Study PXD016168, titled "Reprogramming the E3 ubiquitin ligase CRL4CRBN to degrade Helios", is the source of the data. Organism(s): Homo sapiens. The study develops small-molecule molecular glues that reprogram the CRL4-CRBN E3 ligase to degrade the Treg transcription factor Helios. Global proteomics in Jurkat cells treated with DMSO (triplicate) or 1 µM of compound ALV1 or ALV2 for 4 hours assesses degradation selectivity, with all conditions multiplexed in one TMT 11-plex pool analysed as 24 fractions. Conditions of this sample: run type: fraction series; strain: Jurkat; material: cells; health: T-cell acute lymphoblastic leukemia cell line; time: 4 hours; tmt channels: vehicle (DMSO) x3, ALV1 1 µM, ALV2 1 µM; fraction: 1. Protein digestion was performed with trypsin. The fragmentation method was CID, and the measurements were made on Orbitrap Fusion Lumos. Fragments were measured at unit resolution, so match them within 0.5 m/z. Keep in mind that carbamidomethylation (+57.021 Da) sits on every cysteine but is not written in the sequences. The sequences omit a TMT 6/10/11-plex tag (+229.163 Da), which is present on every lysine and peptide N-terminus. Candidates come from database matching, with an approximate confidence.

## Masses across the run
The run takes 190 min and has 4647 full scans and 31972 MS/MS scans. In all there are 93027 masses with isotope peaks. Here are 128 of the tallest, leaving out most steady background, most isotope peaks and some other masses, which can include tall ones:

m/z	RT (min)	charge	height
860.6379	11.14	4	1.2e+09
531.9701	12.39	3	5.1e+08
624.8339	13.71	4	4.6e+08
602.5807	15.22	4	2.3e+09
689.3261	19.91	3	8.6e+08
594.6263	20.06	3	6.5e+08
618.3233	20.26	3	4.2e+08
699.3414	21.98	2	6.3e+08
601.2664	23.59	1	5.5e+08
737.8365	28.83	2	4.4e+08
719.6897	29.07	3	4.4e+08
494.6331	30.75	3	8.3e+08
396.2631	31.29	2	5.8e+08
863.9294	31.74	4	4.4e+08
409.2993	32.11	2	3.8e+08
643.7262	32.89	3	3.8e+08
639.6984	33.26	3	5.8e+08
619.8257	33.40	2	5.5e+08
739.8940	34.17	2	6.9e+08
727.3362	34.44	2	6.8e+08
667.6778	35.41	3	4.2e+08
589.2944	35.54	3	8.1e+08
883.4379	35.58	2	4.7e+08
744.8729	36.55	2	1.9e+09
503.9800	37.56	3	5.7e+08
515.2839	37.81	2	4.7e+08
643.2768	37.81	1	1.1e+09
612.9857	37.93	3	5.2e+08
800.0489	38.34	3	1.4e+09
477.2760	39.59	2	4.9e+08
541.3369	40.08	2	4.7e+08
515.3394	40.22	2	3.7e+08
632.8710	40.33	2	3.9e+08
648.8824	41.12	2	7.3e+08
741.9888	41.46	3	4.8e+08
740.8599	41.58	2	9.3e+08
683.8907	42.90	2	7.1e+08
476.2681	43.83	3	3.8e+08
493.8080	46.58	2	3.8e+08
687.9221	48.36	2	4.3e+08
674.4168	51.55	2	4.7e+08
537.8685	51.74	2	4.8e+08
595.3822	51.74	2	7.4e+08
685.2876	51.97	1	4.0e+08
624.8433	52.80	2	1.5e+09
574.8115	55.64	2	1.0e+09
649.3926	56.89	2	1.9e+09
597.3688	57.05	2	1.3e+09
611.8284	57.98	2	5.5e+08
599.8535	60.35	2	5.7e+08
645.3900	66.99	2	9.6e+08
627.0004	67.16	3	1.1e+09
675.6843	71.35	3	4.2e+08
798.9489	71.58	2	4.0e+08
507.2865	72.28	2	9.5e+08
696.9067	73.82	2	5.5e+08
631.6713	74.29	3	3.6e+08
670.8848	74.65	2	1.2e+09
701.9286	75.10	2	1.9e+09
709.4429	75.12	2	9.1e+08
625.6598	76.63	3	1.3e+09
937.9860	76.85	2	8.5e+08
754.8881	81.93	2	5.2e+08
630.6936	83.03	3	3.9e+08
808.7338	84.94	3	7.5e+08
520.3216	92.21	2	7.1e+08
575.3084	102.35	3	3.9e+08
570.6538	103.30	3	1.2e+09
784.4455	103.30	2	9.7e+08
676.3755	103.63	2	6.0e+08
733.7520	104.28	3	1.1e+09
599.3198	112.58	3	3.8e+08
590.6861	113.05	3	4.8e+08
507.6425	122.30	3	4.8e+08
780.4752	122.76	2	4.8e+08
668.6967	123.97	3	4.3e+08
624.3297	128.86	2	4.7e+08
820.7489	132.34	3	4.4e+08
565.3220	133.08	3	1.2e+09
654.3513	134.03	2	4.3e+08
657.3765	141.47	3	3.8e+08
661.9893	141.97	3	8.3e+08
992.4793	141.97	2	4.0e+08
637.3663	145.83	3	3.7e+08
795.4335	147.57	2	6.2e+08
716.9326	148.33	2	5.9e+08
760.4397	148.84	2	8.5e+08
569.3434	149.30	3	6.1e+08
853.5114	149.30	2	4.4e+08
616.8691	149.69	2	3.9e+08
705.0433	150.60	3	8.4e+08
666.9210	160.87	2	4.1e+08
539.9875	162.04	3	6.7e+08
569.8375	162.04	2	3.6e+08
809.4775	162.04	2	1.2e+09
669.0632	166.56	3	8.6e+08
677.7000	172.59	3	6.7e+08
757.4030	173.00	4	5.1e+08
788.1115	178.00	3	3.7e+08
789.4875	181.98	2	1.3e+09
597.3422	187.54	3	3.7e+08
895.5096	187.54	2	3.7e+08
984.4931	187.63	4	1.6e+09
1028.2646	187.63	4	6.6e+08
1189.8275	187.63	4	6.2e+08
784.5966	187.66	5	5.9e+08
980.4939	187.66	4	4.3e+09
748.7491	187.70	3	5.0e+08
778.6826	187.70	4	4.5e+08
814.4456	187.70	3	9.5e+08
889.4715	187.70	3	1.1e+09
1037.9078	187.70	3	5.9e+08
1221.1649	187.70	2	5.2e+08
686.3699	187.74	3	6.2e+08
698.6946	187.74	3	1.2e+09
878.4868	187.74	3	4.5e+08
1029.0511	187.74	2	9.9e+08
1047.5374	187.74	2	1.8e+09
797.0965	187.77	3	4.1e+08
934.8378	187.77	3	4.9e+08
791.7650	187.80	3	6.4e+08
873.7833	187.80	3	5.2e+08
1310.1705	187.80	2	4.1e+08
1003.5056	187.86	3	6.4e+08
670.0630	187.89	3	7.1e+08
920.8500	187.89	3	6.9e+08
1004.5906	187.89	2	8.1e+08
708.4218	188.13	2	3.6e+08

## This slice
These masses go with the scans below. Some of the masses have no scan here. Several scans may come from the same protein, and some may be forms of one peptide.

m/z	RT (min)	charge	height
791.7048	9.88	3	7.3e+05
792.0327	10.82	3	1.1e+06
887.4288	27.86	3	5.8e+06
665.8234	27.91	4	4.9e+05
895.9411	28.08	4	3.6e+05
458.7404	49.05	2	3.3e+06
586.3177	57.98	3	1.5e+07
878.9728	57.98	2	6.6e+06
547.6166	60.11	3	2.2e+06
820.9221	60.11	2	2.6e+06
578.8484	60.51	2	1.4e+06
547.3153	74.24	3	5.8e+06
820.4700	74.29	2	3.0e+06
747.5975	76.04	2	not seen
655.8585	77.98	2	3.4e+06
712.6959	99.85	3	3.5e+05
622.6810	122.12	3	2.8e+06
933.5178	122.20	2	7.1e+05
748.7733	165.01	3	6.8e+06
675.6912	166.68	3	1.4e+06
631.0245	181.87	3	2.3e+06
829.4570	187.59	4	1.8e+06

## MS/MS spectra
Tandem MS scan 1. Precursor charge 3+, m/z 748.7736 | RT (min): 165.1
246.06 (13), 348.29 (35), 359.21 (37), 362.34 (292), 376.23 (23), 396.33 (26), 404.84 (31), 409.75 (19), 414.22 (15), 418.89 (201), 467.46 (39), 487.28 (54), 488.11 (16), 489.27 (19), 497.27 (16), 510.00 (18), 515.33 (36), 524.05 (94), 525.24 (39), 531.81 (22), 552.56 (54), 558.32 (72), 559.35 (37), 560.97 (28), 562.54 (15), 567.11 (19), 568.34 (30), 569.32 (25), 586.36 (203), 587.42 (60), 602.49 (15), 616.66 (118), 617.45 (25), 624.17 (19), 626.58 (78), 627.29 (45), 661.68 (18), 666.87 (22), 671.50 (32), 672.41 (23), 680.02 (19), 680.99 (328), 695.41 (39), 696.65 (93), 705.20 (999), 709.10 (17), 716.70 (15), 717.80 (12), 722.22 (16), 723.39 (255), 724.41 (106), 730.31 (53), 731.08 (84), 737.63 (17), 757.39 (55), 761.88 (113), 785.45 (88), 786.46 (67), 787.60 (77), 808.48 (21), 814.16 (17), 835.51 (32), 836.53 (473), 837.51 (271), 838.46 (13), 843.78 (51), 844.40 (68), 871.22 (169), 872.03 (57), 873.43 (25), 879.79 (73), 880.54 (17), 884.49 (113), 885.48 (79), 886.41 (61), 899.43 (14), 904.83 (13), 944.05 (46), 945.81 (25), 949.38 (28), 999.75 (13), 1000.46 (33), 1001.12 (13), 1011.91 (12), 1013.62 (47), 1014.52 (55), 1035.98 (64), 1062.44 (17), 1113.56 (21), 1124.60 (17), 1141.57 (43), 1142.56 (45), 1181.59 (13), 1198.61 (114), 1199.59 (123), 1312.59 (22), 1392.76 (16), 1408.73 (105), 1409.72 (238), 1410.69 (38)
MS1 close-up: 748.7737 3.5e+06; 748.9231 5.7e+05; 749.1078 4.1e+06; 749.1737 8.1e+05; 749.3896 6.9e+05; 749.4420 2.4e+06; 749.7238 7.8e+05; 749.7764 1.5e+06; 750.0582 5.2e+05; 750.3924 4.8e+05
Possible peptides:
  ALTAHLPLGQEVNLAQLAR - 0.99
From: Peroxisomal ATPase PEX6 (PEX6, Q13608)
Peak annotations: 359.21 = y3, 558.32 = y5, 671.50 = y6, 785.45 = y7, 884.49 = y8, 1013.62 = y9, 1141.57 = y10, 1198.61 = y11, 1408.73 = y13, 705.20 = y13²⁺, 761.88 = y14²⁺, 515.33 = b3, 586.36 = b4, 723.39 = b5, 362.34 = b5²⁺, 836.53 = b6, 418.89 = b6²⁺, 524.05 = b8²⁺, 616.66 = b10²⁺, 680.99 = b11²⁺, 730.31 = b12²⁺, 787.60 = b13²⁺, 396.33 = b2-H2O, 568.34 = b4-H2O, 695.41 = a5, 808.48 = a6, 587.42 = b4 isotope, 724.41 = b5 isotope, 837.51 = b6 isotope, 885.48 = y8 isotope

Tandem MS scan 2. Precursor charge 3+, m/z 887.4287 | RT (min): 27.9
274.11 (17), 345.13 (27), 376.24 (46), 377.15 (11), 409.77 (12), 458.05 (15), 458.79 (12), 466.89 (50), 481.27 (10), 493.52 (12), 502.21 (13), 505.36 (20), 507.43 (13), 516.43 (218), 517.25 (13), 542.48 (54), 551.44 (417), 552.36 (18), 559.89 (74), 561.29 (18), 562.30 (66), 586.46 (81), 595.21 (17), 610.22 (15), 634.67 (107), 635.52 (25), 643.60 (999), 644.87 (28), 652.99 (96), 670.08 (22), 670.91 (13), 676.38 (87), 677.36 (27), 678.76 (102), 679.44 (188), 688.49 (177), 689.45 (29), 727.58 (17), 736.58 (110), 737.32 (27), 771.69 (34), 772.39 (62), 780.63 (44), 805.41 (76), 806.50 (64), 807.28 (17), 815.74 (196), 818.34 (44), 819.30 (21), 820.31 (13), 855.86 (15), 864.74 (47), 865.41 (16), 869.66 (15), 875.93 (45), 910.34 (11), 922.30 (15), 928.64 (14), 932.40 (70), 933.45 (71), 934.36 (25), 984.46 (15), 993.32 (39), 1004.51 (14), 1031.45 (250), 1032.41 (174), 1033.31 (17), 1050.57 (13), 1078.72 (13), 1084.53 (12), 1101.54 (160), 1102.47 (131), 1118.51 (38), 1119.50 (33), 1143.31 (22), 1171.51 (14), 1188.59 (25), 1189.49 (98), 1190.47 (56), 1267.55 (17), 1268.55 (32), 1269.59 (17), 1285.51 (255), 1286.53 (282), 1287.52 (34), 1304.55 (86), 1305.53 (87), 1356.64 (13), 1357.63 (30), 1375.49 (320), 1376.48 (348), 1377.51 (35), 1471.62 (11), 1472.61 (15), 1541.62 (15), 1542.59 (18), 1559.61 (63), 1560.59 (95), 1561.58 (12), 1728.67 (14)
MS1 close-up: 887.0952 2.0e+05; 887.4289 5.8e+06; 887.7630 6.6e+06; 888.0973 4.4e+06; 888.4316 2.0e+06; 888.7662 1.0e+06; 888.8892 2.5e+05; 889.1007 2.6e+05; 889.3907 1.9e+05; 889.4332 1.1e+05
Possible peptides:
  TDDQENVSADAPSPAQENGEK - 0.99
From: Nuclear prelamin A recognition factor (NARF, Q9UHQ1)
Peak annotations: 376.24 = y1, 562.30 = y3, 676.38 = y4, 805.41 = y5, 933.45 = y6, 1101.54 = y8, 551.44 = y8²⁺, 1188.59 = y9, 1285.51 = y10, 643.60 = y10²⁺, 1356.64 = y11, 678.76 = y11²⁺, 736.58 = y12²⁺, 815.74 = y14²⁺, 818.34 = b5, 932.40 = b6, 1031.45 = b7, 516.43 = b7²⁺, 1118.51 = b8, 1189.49 = b9, 1304.55 = b10, 652.99 = b10²⁺, 1375.49 = b11, 688.49 = b11²⁺, 1472.61 = b12, 737.32 = b12²⁺, 1559.61 = b13, 1286.53 = b10-H2O, 1357.63 = b11-H2O, 377.15 = y1 isotope, 677.36 = y4 isotope, 819.30 = b5 isotope, 934.36 = y6 isotope, 1032.41 = b7 isotope, 1102.47 = y8 isotope, 1119.50 = b8 isotope, 1190.47 = b9 isotope, 1305.53 = b10 isotope

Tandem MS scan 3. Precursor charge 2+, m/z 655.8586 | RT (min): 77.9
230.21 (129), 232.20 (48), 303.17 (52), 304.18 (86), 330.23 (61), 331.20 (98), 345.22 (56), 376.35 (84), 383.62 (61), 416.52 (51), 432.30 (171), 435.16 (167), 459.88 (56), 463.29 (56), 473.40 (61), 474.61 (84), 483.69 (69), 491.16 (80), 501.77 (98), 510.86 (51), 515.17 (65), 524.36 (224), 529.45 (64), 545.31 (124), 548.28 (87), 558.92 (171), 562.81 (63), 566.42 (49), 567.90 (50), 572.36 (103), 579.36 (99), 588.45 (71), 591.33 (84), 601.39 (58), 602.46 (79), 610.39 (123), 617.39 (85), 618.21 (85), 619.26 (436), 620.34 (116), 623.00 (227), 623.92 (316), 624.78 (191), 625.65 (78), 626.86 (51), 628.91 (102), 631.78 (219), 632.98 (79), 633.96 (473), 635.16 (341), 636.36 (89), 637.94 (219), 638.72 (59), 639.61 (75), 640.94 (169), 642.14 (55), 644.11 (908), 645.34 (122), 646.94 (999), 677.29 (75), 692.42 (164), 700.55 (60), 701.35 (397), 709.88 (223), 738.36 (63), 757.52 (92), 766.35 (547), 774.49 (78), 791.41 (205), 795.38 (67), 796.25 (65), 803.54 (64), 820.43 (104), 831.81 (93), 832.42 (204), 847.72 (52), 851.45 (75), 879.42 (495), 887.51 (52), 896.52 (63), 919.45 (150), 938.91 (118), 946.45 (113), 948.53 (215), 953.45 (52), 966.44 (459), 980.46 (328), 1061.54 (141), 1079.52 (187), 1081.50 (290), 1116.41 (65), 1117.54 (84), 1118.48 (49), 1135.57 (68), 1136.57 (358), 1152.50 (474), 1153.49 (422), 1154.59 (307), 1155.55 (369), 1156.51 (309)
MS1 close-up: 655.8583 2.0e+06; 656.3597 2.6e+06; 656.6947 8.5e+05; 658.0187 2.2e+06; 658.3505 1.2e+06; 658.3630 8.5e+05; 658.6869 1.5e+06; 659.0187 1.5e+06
Possible peptides:
  TCQFLSIGR - 0.99
From: Required for meiotic nuclear division protein 1 homolog (RMND1, Q9NWS8)
Peak annotations: 232.20 = y2, 345.22 = y3, 432.30 = y4, 545.31 = y5, 692.42 = y6, 820.43 = y7, 980.46 = y8, 331.20 = b1, 491.16 = b2, 619.26 = b3, 766.35 = b4, 879.42 = b5, 966.44 = b6, 1079.52 = b7, 1136.57 = b8, 601.39 = b3-H2O, 948.53 = b6-H2O, 1061.54 = b7-H2O, 303.17 = a1, 463.29 = a2, 591.33 = a3, 738.36 = a4, 851.45 = a5, 646.94 = p-H2O²⁺, 620.34 = b3 isotope

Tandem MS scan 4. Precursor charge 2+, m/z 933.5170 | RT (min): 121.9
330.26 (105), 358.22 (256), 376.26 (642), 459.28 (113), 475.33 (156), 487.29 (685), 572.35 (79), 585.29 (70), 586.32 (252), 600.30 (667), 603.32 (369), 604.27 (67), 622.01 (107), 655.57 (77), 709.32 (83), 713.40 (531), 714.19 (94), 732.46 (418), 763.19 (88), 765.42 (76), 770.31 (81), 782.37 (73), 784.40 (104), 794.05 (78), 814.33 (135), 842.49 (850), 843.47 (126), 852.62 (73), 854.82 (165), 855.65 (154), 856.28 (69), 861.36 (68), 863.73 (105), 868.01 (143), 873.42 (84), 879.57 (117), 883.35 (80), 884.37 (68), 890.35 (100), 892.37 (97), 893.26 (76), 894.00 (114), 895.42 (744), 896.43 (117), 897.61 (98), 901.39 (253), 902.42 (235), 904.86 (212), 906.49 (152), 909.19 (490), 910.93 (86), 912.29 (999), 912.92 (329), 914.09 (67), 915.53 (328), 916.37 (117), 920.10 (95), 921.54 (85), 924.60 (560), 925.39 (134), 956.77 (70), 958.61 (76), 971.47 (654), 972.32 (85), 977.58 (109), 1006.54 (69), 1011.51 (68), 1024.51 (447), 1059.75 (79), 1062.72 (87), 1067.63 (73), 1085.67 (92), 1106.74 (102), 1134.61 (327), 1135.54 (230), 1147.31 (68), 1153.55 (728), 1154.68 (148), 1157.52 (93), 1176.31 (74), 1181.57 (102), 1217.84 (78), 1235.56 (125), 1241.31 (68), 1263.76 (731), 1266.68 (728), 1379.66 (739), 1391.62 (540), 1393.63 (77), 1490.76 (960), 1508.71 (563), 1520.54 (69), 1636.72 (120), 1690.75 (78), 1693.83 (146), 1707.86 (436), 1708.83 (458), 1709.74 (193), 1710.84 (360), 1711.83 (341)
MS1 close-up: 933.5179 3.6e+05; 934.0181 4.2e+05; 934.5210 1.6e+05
Possible peptides:
  QELLEEYEQVK - 0.99
From: Katanin p60 ATPase-containing subunit A-like 1 (KATNAL1, Q9BW62)
Peak annotations: 376.26 = y1, 475.33 = y2, 603.32 = y3, 732.46 = y4, 895.42 = y5, 1024.51 = y6, 1153.55 = y7, 1266.68 = y8, 1379.66 = y9, 1508.71 = y10, 358.22 = b1, 487.29 = b2, 600.30 = b3, 713.40 = b4, 842.49 = b5, 971.47 = b6, 1134.61 = b7, 1391.62 = b9, 1490.76 = b10, 585.29 = y3-H2O, 586.32 = y3-NH3, 1006.54 = y6-H2O, 330.26 = a1, 459.28 = a2, 572.35 = a3, 1235.56 = a8, 924.60 = p-H2O²⁺, 604.27 = y3 isotope, 843.47 = b5 isotope, 896.43 = y5 isotope, 972.32 = b6 isotope, 1154.68 = y7 isotope

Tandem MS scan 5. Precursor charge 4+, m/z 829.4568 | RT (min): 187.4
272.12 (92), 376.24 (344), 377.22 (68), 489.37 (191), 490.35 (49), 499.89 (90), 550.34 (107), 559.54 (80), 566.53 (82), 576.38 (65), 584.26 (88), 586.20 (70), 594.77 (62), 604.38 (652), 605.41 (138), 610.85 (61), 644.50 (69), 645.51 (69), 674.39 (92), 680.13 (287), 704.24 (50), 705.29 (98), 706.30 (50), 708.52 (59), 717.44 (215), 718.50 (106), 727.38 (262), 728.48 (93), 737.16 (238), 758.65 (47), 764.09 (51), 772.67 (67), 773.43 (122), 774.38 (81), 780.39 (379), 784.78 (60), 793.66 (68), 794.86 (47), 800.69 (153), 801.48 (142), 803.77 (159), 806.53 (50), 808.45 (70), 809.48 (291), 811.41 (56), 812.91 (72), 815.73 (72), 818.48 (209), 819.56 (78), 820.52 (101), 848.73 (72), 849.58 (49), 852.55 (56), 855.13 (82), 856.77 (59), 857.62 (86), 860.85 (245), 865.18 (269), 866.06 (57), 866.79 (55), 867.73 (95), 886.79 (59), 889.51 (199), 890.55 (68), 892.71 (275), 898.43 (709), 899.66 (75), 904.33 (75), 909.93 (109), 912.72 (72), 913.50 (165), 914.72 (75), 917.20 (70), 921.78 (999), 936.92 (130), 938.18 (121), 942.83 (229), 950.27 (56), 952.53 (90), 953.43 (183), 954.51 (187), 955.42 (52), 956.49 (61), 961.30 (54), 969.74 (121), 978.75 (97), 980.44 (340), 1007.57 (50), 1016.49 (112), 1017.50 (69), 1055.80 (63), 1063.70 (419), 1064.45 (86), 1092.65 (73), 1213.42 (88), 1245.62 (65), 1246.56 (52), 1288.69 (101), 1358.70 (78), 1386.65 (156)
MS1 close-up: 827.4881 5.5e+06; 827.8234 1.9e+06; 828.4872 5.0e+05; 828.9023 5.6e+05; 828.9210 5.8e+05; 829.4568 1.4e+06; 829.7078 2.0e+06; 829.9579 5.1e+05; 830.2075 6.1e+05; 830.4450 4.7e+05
Possible peptides:
  EESVVGSVTQLNQQIGQVNNAATLDLK with an M+1 precursor - 0.98
From: Glutamine and serine-rich protein 1 (QSER1, Q2KHR3)
Peak annotations: 376.24 = y1, 489.37 = y2, 604.38 = y3, 717.44 = y4, 818.48 = y5, 889.51 = y6, 594.77 = y9²⁺, 644.50 = y10²⁺, 708.52 = y11²⁺, 793.66 = y13²⁺, 857.62 = y14²⁺, 978.75 = y16²⁺, 674.39 = b4, 773.43 = b5, 1016.49 = b8, 1245.62 = b10, 1358.70 = b11, 865.18 = b14²⁺, 1063.70 = b18²⁺, 1213.42 = b21²⁺, 737.16 = y12²⁺ or b12²⁺, 921.78 = y15²⁺ or b15²⁺, 377.22 = y1 isotope, 490.35 = y2 isotope, 605.41 = y3 isotope, 718.50 = y4 isotope, 819.56 = y5 isotope, 890.55 = y6 isotope, 1017.50 = b8 isotope, 1246.56 = b10 isotope

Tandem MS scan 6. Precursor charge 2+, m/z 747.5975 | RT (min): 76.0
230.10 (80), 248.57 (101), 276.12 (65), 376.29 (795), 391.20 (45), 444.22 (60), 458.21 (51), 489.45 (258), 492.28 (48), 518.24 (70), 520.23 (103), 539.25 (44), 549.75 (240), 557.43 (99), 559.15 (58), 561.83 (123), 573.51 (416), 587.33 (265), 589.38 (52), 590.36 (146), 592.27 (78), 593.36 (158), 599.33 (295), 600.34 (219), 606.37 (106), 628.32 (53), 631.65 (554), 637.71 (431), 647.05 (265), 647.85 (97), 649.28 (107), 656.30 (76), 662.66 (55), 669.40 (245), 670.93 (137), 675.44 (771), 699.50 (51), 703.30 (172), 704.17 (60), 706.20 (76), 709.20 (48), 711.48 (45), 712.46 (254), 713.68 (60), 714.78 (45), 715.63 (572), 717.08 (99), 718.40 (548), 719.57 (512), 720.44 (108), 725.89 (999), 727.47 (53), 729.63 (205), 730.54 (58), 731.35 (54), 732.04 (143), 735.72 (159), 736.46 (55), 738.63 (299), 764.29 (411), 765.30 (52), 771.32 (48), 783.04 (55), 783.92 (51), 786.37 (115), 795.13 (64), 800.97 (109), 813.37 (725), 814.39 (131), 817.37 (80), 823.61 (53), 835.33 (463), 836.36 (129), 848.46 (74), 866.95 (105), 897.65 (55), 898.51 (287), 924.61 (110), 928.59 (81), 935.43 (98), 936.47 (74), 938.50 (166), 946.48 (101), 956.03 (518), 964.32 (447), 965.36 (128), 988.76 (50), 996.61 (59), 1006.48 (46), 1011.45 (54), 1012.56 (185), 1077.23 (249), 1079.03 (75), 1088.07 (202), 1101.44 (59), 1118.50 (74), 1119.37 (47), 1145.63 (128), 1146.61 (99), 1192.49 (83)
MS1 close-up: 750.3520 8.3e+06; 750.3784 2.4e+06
Possible peptides: unassigned

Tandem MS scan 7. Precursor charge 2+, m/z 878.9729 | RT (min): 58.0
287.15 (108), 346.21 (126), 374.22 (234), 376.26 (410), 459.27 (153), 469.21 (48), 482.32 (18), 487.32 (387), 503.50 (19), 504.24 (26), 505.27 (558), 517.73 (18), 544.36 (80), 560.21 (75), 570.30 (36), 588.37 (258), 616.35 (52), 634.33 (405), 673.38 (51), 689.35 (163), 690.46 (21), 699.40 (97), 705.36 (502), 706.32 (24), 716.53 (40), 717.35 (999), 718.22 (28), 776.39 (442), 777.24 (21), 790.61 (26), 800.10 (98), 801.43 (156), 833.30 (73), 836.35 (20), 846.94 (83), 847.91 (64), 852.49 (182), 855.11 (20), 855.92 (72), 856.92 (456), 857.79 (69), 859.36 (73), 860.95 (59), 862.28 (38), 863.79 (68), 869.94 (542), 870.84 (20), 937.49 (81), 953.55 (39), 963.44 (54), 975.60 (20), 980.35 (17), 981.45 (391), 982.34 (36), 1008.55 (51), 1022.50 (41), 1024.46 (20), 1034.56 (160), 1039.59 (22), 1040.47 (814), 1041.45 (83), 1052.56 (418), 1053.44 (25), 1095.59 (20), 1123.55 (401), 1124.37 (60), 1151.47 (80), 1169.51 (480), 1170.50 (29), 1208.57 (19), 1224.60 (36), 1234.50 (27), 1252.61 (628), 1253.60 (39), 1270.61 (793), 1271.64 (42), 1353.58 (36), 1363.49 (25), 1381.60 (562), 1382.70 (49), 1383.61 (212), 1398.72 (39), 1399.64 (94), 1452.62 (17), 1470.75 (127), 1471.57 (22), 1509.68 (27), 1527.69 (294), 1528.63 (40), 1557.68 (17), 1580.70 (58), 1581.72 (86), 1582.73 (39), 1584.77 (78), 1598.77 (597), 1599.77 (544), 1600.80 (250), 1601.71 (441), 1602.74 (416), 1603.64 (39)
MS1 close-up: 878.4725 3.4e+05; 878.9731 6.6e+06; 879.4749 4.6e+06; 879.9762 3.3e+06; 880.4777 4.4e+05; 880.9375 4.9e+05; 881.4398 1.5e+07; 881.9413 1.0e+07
Possible peptides:
  GSITEYTAAEEK - 0.99
From: BCL2/adenovirus E1B 19 kDa protein-interacting protein 2 (BNIP2, Q12982)
Peak annotations: 376.26 = y1, 505.27 = y2, 634.33 = y3, 705.36 = y4, 776.39 = y5, 1040.47 = y7, 1169.51 = y8, 1270.61 = y9, 1383.61 = y10, 1470.75 = y11, 287.15 = b1, 374.22 = b2, 487.32 = b3, 588.37 = b4, 717.35 = b5, 981.45 = b7, 1052.56 = b8, 1123.55 = b9, 1252.61 = b10, 1381.60 = b11, 616.35 = y3-H2O, 859.36 = y6-H2O, 1022.50 = y7-H2O, 1151.47 = y8-H2O, 1452.62 = y11-H2O, 469.21 = b3-H2O, 570.30 = b4-H2O, 699.40 = b5-H2O, 963.44 = b7-H2O, 1034.56 = b8-H2O, 1234.50 = b10-H2O, 346.21 = a2, 459.27 = a3, 689.35 = a5, 852.49 = a6, 953.55 = a7, 1095.59 = a9, 1224.60 = a10, 869.94 = p-H2O²⁺, 706.32 = y4 isotope, 718.22 = b5 isotope, 777.24 = y5 isotope, 982.34 = b7 isotope, 1041.45 = y7 isotope, 1053.44 = b8 isotope, 1124.37 = b9 isotope, 1170.50 = y8 isotope, 1271.64 = y9 isotope, 1382.70 = b11 isotope, 1471.57 = y11 isotope

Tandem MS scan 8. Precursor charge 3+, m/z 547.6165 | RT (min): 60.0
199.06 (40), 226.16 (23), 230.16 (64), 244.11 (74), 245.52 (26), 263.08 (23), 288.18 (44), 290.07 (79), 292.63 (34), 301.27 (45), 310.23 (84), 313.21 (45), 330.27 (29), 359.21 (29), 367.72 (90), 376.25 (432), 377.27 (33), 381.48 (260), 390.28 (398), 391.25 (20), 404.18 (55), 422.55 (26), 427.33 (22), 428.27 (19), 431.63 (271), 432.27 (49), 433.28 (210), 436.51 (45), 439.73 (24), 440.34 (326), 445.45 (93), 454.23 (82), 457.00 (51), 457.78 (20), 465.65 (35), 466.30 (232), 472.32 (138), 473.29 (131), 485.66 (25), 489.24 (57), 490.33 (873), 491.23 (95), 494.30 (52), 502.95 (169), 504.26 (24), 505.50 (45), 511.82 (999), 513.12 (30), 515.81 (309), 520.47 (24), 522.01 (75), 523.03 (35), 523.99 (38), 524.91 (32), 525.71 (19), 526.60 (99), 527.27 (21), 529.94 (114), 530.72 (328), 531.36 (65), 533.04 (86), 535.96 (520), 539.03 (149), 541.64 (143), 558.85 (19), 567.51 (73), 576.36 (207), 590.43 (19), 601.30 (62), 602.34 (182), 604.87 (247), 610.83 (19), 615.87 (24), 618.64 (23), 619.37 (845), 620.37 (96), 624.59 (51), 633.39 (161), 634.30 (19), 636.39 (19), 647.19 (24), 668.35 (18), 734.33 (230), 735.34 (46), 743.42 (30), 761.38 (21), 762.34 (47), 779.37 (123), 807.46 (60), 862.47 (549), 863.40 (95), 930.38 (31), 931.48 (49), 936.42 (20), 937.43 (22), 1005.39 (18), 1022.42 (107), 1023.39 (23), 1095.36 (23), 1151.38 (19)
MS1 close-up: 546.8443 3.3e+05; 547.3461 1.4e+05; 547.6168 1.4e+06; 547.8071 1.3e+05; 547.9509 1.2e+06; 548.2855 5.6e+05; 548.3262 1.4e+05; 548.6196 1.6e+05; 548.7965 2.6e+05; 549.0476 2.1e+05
Possible peptides:
  ELFDQCENK - 0.99
From: ADP-ribosylation factor-binding protein GGA3 (GGA3, Q9NZ52)
Peak annotations: 376.25 = y1, 490.33 = y2, 779.37 = y4, 390.28 = y4²⁺, 472.32 = b2, 734.33 = b4, 367.72 = b4²⁺, 862.47 = b5, 431.63 = b5²⁺, 761.38 = y4-H2O, 445.45 = y5-H2O²⁺, 310.23 = y3²⁺ or b3²⁺, 454.23 = y5²⁺ or b2-H2O, 502.95 = b6-H2O²⁺ or y6-H2O²⁺, 511.82 = y6²⁺ or b6²⁺, 576.36 = b7²⁺ or y7-H2O²⁺, 602.34 = y3-NH3 or b3-NH3, 619.37 = y3 or b3, 1022.42 = y6 or b6, 541.64 = p-H2O³⁺, 377.27 = y1 isotope, 491.23 = y2 isotope, 735.34 = b4 isotope, 863.40 = b5 isotope

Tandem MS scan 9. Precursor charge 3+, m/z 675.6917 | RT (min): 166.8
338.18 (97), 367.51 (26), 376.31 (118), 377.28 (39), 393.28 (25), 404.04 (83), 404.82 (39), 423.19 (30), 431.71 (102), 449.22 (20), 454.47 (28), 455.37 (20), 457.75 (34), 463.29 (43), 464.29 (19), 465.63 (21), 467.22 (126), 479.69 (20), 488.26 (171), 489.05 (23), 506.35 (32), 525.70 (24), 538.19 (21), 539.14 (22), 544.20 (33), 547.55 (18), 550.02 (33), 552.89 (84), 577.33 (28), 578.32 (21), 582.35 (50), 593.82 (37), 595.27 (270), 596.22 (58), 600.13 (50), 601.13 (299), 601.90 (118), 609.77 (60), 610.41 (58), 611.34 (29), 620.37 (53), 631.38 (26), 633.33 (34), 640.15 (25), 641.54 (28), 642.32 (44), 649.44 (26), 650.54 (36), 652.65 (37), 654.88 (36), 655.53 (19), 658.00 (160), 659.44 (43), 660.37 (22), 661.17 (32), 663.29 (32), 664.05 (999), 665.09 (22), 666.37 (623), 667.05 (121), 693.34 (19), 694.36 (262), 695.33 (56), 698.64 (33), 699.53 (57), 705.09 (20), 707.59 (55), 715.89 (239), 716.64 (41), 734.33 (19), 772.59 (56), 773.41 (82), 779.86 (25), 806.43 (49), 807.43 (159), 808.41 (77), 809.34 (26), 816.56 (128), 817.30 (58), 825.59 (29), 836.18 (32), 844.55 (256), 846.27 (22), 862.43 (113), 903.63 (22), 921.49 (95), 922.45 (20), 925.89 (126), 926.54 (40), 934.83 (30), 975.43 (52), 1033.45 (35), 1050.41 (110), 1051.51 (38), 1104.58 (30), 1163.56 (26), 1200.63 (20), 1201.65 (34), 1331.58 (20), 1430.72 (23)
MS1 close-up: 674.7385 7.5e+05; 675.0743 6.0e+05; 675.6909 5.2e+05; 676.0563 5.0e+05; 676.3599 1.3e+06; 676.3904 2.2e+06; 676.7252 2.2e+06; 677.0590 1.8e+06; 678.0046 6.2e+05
Possible peptides:
  YINNQLENLVQEYR - 0.99
From: Intraflagellar transport protein 57 homolog (IFT57, Q9NWB7)
Peak annotations: 338.18 = y2, 467.22 = y3, 595.27 = y4, 694.36 = y5, 807.43 = y6, 921.49 = y7, 1050.41 = y8, 1163.56 = y9, 582.35 = y9²⁺, 393.28 = b1, 506.35 = b2, 620.37 = b3, 734.33 = b4, 862.43 = b5, 431.71 = b5²⁺, 1104.58 = b7, 552.89 = b7²⁺, 609.77 = b8²⁺, 666.37 = b9²⁺, 1430.72 = b10, 715.89 = b10²⁺, 844.55 = b12²⁺, 925.89 = b13²⁺, 449.22 = y3-H2O, 488.26 = b2-H2O, 596.22 = y4 isotope, 695.33 = y5 isotope, 808.41 = y6 isotope, 922.45 = y7 isotope, 1051.51 = y8 isotope

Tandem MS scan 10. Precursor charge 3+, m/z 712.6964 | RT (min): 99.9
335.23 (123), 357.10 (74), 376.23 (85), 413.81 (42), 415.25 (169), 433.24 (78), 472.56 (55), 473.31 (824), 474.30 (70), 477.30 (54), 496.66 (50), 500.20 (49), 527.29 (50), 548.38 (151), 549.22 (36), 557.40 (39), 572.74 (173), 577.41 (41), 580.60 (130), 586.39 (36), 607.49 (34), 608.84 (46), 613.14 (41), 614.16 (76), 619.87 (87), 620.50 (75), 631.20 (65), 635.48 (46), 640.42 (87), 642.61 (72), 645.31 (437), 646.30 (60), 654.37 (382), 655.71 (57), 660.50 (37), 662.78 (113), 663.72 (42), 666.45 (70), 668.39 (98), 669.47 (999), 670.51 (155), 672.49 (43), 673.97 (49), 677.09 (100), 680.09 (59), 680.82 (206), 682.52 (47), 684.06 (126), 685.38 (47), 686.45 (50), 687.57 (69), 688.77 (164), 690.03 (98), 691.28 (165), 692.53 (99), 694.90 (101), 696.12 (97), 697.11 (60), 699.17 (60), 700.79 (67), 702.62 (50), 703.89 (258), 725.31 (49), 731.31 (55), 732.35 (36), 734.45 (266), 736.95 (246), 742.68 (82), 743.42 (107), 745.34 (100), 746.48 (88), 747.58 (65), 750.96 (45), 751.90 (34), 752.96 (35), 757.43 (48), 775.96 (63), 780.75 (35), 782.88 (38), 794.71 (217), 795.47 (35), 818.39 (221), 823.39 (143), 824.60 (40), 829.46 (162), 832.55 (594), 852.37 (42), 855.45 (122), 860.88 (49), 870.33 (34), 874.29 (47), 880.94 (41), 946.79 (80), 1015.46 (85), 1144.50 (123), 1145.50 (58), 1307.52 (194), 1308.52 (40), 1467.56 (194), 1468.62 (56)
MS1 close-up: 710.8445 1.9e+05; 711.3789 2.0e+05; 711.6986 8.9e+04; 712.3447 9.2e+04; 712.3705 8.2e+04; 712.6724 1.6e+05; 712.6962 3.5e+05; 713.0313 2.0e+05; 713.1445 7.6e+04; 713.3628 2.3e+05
Possible peptides:
  SCPAPLCEYCPVPK - 0.99
From: Zinc finger CCHC domain-containing protein 7 (ZCCHC7, Q8N3Z6)
Peak annotations: 376.23 = y1, 473.31 = y2, 669.47 = y4, 335.23 = y4²⁺, 829.46 = y5, 415.25 = y5²⁺, 477.30 = b2, 645.31 = b4, 855.45 = b6, 1015.46 = b7, 1144.50 = b8, 572.74 = b8²⁺, 1307.52 = b9, 654.37 = b9²⁺, 1467.56 = b10, 734.45 = b10²⁺, 782.88 = b11²⁺, 832.55 = b12²⁺, 880.94 = b13²⁺, 823.39 = b12-H2O²⁺, 474.30 = y2 isotope, 646.30 = b4 isotope, 670.51 = y4 isotope, 1145.50 = b8 isotope, 1308.52 = b9 isotope, 1468.62 = b10 isotope

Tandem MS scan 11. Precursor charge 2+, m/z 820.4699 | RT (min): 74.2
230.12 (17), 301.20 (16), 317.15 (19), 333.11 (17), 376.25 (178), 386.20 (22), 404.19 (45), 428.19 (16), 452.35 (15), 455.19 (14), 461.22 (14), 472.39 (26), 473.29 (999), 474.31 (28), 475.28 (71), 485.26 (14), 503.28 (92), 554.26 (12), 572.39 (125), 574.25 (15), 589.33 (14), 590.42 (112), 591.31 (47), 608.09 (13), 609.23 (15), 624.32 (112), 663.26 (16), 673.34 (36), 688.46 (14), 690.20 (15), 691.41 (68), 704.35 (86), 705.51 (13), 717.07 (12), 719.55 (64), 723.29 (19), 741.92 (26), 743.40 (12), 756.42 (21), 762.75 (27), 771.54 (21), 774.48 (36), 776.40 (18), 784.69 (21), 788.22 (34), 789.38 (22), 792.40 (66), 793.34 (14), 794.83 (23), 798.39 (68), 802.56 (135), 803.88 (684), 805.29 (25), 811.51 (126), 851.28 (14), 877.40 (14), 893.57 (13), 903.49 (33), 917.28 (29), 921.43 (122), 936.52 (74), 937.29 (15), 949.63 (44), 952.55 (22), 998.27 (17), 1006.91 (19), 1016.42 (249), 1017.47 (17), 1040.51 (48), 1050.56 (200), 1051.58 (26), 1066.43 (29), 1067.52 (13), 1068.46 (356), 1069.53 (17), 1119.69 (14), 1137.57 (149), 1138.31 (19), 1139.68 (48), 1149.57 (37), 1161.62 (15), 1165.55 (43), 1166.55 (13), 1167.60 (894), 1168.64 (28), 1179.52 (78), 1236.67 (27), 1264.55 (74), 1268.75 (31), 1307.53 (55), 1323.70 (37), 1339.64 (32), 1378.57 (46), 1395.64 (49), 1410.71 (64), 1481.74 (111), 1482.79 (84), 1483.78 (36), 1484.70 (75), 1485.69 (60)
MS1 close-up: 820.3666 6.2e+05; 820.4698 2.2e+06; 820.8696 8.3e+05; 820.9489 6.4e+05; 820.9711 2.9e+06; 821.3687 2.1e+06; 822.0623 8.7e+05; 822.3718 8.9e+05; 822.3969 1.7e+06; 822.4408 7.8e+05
Possible peptides:
  SSVSTETFVPK - 0.95
From: Required for meiotic nuclear division protein 1 homolog (RMND1, Q9NWS8)
Peak annotations: 473.29 = y2, 572.39 = y3, 719.55 = y4, 949.63 = y6, 1050.56 = y7, 1137.57 = y8, 1323.70 = y10, 404.19 = b2, 503.28 = b3, 590.42 = b4, 691.41 = b5, 921.43 = b7, 1068.46 = b8, 1167.60 = b9, 1264.55 = b10, 386.20 = b2-H2O, 673.34 = b5-H2O, 903.49 = b7-H2O, 1149.57 = b9-H2O, 792.40 = a6, 1040.51 = a8, 1139.68 = a9, 376.25 = y1 or a2, 811.51 = p-H2O²⁺, 474.31 = y2 isotope, 591.31 = b4 isotope, 1051.58 = y7 isotope, 1069.53 = b8 isotope, 1168.64 = b9 isotope

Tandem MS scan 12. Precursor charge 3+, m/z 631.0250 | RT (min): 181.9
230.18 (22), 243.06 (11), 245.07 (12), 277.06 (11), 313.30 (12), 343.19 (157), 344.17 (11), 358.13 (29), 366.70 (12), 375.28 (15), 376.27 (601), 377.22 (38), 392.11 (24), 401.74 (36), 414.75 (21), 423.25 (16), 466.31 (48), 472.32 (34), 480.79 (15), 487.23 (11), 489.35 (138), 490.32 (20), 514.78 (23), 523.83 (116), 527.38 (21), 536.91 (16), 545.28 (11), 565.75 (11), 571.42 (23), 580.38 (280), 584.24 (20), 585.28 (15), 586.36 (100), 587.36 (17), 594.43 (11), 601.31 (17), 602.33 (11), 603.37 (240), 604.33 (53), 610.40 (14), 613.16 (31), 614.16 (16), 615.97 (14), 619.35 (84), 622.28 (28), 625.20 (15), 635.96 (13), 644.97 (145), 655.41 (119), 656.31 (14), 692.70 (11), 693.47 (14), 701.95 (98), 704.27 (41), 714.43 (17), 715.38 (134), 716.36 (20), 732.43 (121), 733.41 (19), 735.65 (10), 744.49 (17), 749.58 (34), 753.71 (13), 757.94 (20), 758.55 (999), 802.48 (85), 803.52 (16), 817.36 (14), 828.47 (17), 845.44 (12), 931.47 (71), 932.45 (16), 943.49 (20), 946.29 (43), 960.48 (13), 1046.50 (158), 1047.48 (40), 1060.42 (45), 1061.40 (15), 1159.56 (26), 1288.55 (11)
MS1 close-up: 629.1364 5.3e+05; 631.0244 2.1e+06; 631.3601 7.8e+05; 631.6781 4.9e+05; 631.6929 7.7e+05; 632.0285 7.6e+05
Possible peptides:
  IPSGAFEDLENLK - 0.99
From: Peroxidasin homolog (PXDN, Q92626)
Peak annotations: 376.27 = y1, 489.35 = y2, 603.37 = y3, 732.43 = y4, 343.19 = b1, 527.38 = b3, 584.24 = b4, 655.41 = b5, 802.48 = b6, 401.74 = b6²⁺, 931.47 = b7, 466.31 = b7²⁺, 1046.50 = b8, 523.83 = b8²⁺, 1159.56 = b9, 580.38 = b9²⁺, 644.97 = b10²⁺, 701.95 = b11²⁺, 758.55 = b12²⁺, 586.36 = y3-NH3, 715.38 = y4-NH3, 943.49 = y6-NH3, 514.78 = b8-H2O²⁺, 571.42 = b9-H2O²⁺, 749.58 = b12-H2O²⁺, 377.22 = y1 isotope, 490.32 = y2 isotope, 587.36 = y3-NH3 isotope, 604.33 = y3 isotope, 656.31 = b5 isotope, 716.36 = y4-NH3 isotope, 733.41 = y4 isotope, 803.52 = b6 isotope, 932.45 = b7 isotope, 1047.48 = b8 isotope

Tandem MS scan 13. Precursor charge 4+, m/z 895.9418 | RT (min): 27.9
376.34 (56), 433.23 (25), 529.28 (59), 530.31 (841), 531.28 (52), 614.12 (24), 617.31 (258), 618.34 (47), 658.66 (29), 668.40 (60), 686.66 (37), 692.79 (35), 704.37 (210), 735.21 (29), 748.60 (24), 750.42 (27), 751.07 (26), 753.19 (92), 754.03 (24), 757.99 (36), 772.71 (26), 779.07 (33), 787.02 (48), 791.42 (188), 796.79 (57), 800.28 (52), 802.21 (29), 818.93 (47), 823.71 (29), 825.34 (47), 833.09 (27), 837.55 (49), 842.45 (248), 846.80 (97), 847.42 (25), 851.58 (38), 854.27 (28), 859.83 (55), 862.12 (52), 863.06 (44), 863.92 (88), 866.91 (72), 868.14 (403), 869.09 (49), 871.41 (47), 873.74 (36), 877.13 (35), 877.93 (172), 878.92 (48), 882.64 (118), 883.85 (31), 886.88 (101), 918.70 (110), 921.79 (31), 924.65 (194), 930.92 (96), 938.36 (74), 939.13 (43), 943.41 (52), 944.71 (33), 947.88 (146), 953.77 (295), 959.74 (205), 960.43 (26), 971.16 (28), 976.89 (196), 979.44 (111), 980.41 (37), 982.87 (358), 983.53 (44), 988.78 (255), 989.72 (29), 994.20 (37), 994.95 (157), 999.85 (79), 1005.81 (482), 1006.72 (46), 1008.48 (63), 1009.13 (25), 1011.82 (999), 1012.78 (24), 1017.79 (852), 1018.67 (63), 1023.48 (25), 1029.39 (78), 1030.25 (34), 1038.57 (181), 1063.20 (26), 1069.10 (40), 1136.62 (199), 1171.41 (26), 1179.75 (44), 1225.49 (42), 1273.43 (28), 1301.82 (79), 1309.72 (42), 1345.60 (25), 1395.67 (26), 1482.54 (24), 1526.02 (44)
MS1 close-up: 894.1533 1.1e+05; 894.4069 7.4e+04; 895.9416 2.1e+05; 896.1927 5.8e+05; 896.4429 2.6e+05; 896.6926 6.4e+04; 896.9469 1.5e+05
Possible peptides:
  SPSPSSPAAVN(+0.98)HHSSSDISPVSNESTSSSPGK - 0.90
From: Peroxisomal membrane protein PEX14 (PEX14, O75381)
Peak annotations: 376.34 = y1, 433.23 = y2, 530.31 = y3, 617.31 = y4, 704.37 = y5, 791.42 = y6, 979.44 = y8, 1309.72 = y11, 1225.49 = b11, 938.36 = b17²⁺, 994.95 = b18²⁺, 1038.57 = b19²⁺, 1136.62 = b21²⁺, 868.14 = b24³⁺, 1395.67 = b26²⁺, 930.92 = b26³⁺, 1017.79 = b29³⁺, 531.28 = y3 isotope, 618.34 = y4 isotope, 980.41 = y8 isotope

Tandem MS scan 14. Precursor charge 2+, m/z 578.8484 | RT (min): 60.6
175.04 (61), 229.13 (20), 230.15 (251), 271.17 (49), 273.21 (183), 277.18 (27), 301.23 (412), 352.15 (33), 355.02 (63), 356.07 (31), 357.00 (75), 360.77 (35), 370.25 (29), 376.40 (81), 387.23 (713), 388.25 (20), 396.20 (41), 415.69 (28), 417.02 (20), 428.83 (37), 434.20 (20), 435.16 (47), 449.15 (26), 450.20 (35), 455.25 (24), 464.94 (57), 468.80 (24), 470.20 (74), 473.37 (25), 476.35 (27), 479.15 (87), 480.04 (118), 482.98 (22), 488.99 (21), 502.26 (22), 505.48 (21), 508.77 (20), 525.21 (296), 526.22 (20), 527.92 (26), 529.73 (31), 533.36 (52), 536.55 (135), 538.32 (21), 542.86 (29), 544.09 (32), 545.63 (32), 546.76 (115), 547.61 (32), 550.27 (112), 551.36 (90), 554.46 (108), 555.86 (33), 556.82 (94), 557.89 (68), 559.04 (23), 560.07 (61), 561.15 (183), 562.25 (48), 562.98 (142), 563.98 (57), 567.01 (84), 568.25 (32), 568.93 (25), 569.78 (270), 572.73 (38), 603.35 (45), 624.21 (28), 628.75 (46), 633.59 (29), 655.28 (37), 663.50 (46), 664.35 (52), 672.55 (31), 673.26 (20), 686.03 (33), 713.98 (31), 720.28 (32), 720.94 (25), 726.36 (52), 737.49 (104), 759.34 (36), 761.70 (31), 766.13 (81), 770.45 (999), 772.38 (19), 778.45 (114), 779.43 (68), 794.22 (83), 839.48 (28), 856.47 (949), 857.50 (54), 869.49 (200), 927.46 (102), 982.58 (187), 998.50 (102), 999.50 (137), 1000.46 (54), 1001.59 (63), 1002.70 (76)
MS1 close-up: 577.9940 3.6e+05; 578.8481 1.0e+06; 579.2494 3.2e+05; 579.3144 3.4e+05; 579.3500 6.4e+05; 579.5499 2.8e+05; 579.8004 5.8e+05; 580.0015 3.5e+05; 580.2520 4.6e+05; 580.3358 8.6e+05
Possible peptides:
  APGVTDVLR - 0.99
From: Interferon-induced protein with tetratricopeptide repeats 2 (IFIT2, P09913)
Peak annotations: 175.04 = y1, 387.23 = y3, 502.26 = y4, 603.35 = y5, 759.34 = y7, 856.47 = y8, 301.23 = b1, 455.25 = b3, 554.46 = b4, 770.45 = b6, 869.49 = b7, 982.58 = b8, 271.17 = y2-NH3, 839.48 = y8-NH3, 273.21 = a1, 569.78 = p-H2O²⁺, 388.25 = y3 isotope, 857.50 = y8 isotope

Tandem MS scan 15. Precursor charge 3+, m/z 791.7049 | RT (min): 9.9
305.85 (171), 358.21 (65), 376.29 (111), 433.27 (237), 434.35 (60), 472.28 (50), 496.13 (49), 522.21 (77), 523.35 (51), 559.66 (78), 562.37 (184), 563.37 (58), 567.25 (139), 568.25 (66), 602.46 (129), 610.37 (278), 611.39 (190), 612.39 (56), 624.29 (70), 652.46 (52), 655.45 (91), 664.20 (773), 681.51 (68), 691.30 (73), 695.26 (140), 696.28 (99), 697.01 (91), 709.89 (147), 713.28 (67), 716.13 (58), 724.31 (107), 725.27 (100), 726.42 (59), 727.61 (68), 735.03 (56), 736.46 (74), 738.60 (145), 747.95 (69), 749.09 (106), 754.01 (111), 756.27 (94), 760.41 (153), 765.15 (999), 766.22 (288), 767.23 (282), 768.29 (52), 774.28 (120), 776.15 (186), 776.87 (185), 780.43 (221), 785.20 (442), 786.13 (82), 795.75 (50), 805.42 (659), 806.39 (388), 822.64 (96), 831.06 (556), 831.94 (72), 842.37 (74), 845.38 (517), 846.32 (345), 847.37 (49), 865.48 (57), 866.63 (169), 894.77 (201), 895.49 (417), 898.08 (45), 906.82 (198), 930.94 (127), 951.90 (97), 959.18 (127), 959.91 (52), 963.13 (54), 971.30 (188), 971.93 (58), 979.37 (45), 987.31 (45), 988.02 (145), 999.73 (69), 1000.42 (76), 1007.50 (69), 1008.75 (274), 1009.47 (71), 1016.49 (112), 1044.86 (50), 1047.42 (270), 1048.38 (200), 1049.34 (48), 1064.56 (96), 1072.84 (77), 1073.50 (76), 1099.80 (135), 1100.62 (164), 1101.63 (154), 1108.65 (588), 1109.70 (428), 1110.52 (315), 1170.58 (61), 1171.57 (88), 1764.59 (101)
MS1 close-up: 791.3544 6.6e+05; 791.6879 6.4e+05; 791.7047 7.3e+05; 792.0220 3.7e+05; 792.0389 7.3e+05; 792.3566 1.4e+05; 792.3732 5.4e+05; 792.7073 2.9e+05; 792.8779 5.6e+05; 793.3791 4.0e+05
Possible peptides:
  QNGSNDSDRYSDNEEGK - 0.99
From: Lamina-associated polypeptide 2, isoform alpha (TMPO, P42166)
Peak annotations: 376.29 = y1, 433.27 = y2, 562.37 = y3, 691.30 = y4, 805.42 = y5, 1007.50 = y7, 1170.58 = y8, 664.20 = y9²⁺, 765.15 = y11²⁺, 822.64 = y12²⁺, 951.90 = y15²⁺, 1008.75 = y16²⁺, 472.28 = b2, 845.38 = b6, 1047.42 = b8, 602.46 = b9²⁺, 727.61 = b11²⁺, 785.20 = b12²⁺, 906.82 = b14²⁺, 971.30 = b15²⁺, 713.28 = b5-NH3, 434.35 = y2 isotope, 563.37 = y3 isotope, 806.39 = y5 isotope, 846.32 = b6 isotope, 1048.38 = b8 isotope

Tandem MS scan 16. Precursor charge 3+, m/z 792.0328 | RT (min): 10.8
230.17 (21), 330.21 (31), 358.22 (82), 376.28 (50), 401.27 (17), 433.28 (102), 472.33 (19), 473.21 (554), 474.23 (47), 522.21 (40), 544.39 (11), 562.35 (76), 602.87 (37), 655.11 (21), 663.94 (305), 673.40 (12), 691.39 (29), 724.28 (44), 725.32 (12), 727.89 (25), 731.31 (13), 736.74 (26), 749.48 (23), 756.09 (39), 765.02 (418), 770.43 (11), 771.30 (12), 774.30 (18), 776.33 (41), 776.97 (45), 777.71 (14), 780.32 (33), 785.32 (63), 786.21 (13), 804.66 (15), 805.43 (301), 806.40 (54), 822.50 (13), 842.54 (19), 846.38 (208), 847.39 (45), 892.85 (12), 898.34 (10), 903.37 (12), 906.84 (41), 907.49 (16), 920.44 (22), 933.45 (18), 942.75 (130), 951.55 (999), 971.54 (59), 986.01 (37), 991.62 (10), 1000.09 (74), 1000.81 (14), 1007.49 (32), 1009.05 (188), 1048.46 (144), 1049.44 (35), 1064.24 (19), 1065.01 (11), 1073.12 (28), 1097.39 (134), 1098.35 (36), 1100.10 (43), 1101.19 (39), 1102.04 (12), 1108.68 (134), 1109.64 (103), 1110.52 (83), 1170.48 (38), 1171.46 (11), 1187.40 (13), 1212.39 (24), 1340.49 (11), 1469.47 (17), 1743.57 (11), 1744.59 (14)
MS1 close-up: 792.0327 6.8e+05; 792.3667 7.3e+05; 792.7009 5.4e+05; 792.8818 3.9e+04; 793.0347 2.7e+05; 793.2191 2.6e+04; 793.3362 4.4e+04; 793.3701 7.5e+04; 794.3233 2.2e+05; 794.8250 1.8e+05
Against scan 15, the neutral mass is about 0.98 Da heavier. Recurring here: scan 15's y4, y5, y7, y8, y9²⁺, y11²⁺, y15²⁺ and y16²⁺.
Possible peptides:
  QN(+0.98)GSNDSDRYSDNEEGK - 0.90
  QNGSN(+0.98)DSDRYSDNEEGK - 0.05
From: Lamina-associated polypeptide 2, isoform alpha (TMPO, P42166)
Peak annotations (first sequence): 376.28 = y1, 433.28 = y2, 562.35 = y3, 691.39 = y4, 805.43 = y5, 920.44 = y6, 1007.49 = y7, 1170.48 = y8, 663.94 = y9²⁺, 765.02 = y11²⁺, 951.55 = y15²⁺, 1009.05 = y16²⁺, 358.22 = b1, 473.21 = b2, 731.31 = b5, 846.38 = b6, 933.45 = b7, 1048.46 = b8, 602.87 = b9²⁺, 727.89 = b11²⁺, 785.32 = b12²⁺, 906.84 = b14²⁺, 971.54 = b15²⁺, 776.33 = b12-H2O²⁺, 330.21 = a1, 942.75 = y15-H2O²⁺ or y15-NH3²⁺, 474.23 = b2 isotope, 806.40 = y5 isotope, 847.39 = b6 isotope, 1049.44 = b8 isotope, 1171.46 = y8 isotope

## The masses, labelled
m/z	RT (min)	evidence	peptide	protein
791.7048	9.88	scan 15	QNGSNDSDRYSDNEEGK	TMPO
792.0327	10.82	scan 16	QN(+0.98)GSNDSDRYSDNEEGK (site uncertain)	TMPO
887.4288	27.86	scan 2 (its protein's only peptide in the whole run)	TDDQENVSADAPSPAQENGEK	NARF (rests on one peptide)
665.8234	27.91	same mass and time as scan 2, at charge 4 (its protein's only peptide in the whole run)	TDDQENVSADAPSPAQENGEK	NARF (rests on one peptide)
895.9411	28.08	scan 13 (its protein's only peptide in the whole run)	SPSPSSPAAVN(+0.98)HHSSSDISPVSNESTSSSPGK	PEX14 (rests on one peptide)
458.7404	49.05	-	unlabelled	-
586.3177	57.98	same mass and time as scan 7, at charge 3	GSITEYTAAEEK	BNIP2
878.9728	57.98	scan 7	GSITEYTAAEEK	BNIP2
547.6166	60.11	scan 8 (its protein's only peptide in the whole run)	ELFDQCENK	GGA3 (rests on one peptide)
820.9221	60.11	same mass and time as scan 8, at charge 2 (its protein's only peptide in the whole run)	ELFDQCENK	GGA3 (rests on one peptide)
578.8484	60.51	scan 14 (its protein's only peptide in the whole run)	APGVTDVLR	IFIT2 (rests on one peptide)
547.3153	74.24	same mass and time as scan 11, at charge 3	SSVSTETFVPK	RMND1
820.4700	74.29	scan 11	SSVSTETFVPK	RMND1
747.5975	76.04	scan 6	unlabelled	-
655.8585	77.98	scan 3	TCQFLSIGR	RMND1
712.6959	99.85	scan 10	SCPAPLCEYCPVPK	ZCCHC7
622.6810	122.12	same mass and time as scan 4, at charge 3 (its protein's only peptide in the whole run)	QELLEEYEQVK	KATNAL1 (rests on one peptide)
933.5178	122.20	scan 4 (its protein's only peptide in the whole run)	QELLEEYEQVK	KATNAL1 (rests on one peptide)
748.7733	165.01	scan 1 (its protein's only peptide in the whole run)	ALTAHLPLGQEVNLAQLAR	PEX6 (rests on one peptide)
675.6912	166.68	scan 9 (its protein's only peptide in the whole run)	YINNQLENLVQEYR	IFT57 (rests on one peptide)
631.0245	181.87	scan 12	IPSGAFEDLENLK	PXDN
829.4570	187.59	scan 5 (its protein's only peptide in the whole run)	EESVVGSVTQLNQQIGQVNNAATLDLK with an M+1 precursor	QSER1 (rests on one peptide)

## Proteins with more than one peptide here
- Scans 3 and 11: 2 peptides of Required for meiotic nuclear division protein 1 homolog (RMND1, Q9NWS8). These scans cover residues 128-138 and 389-397 of its 449 residues.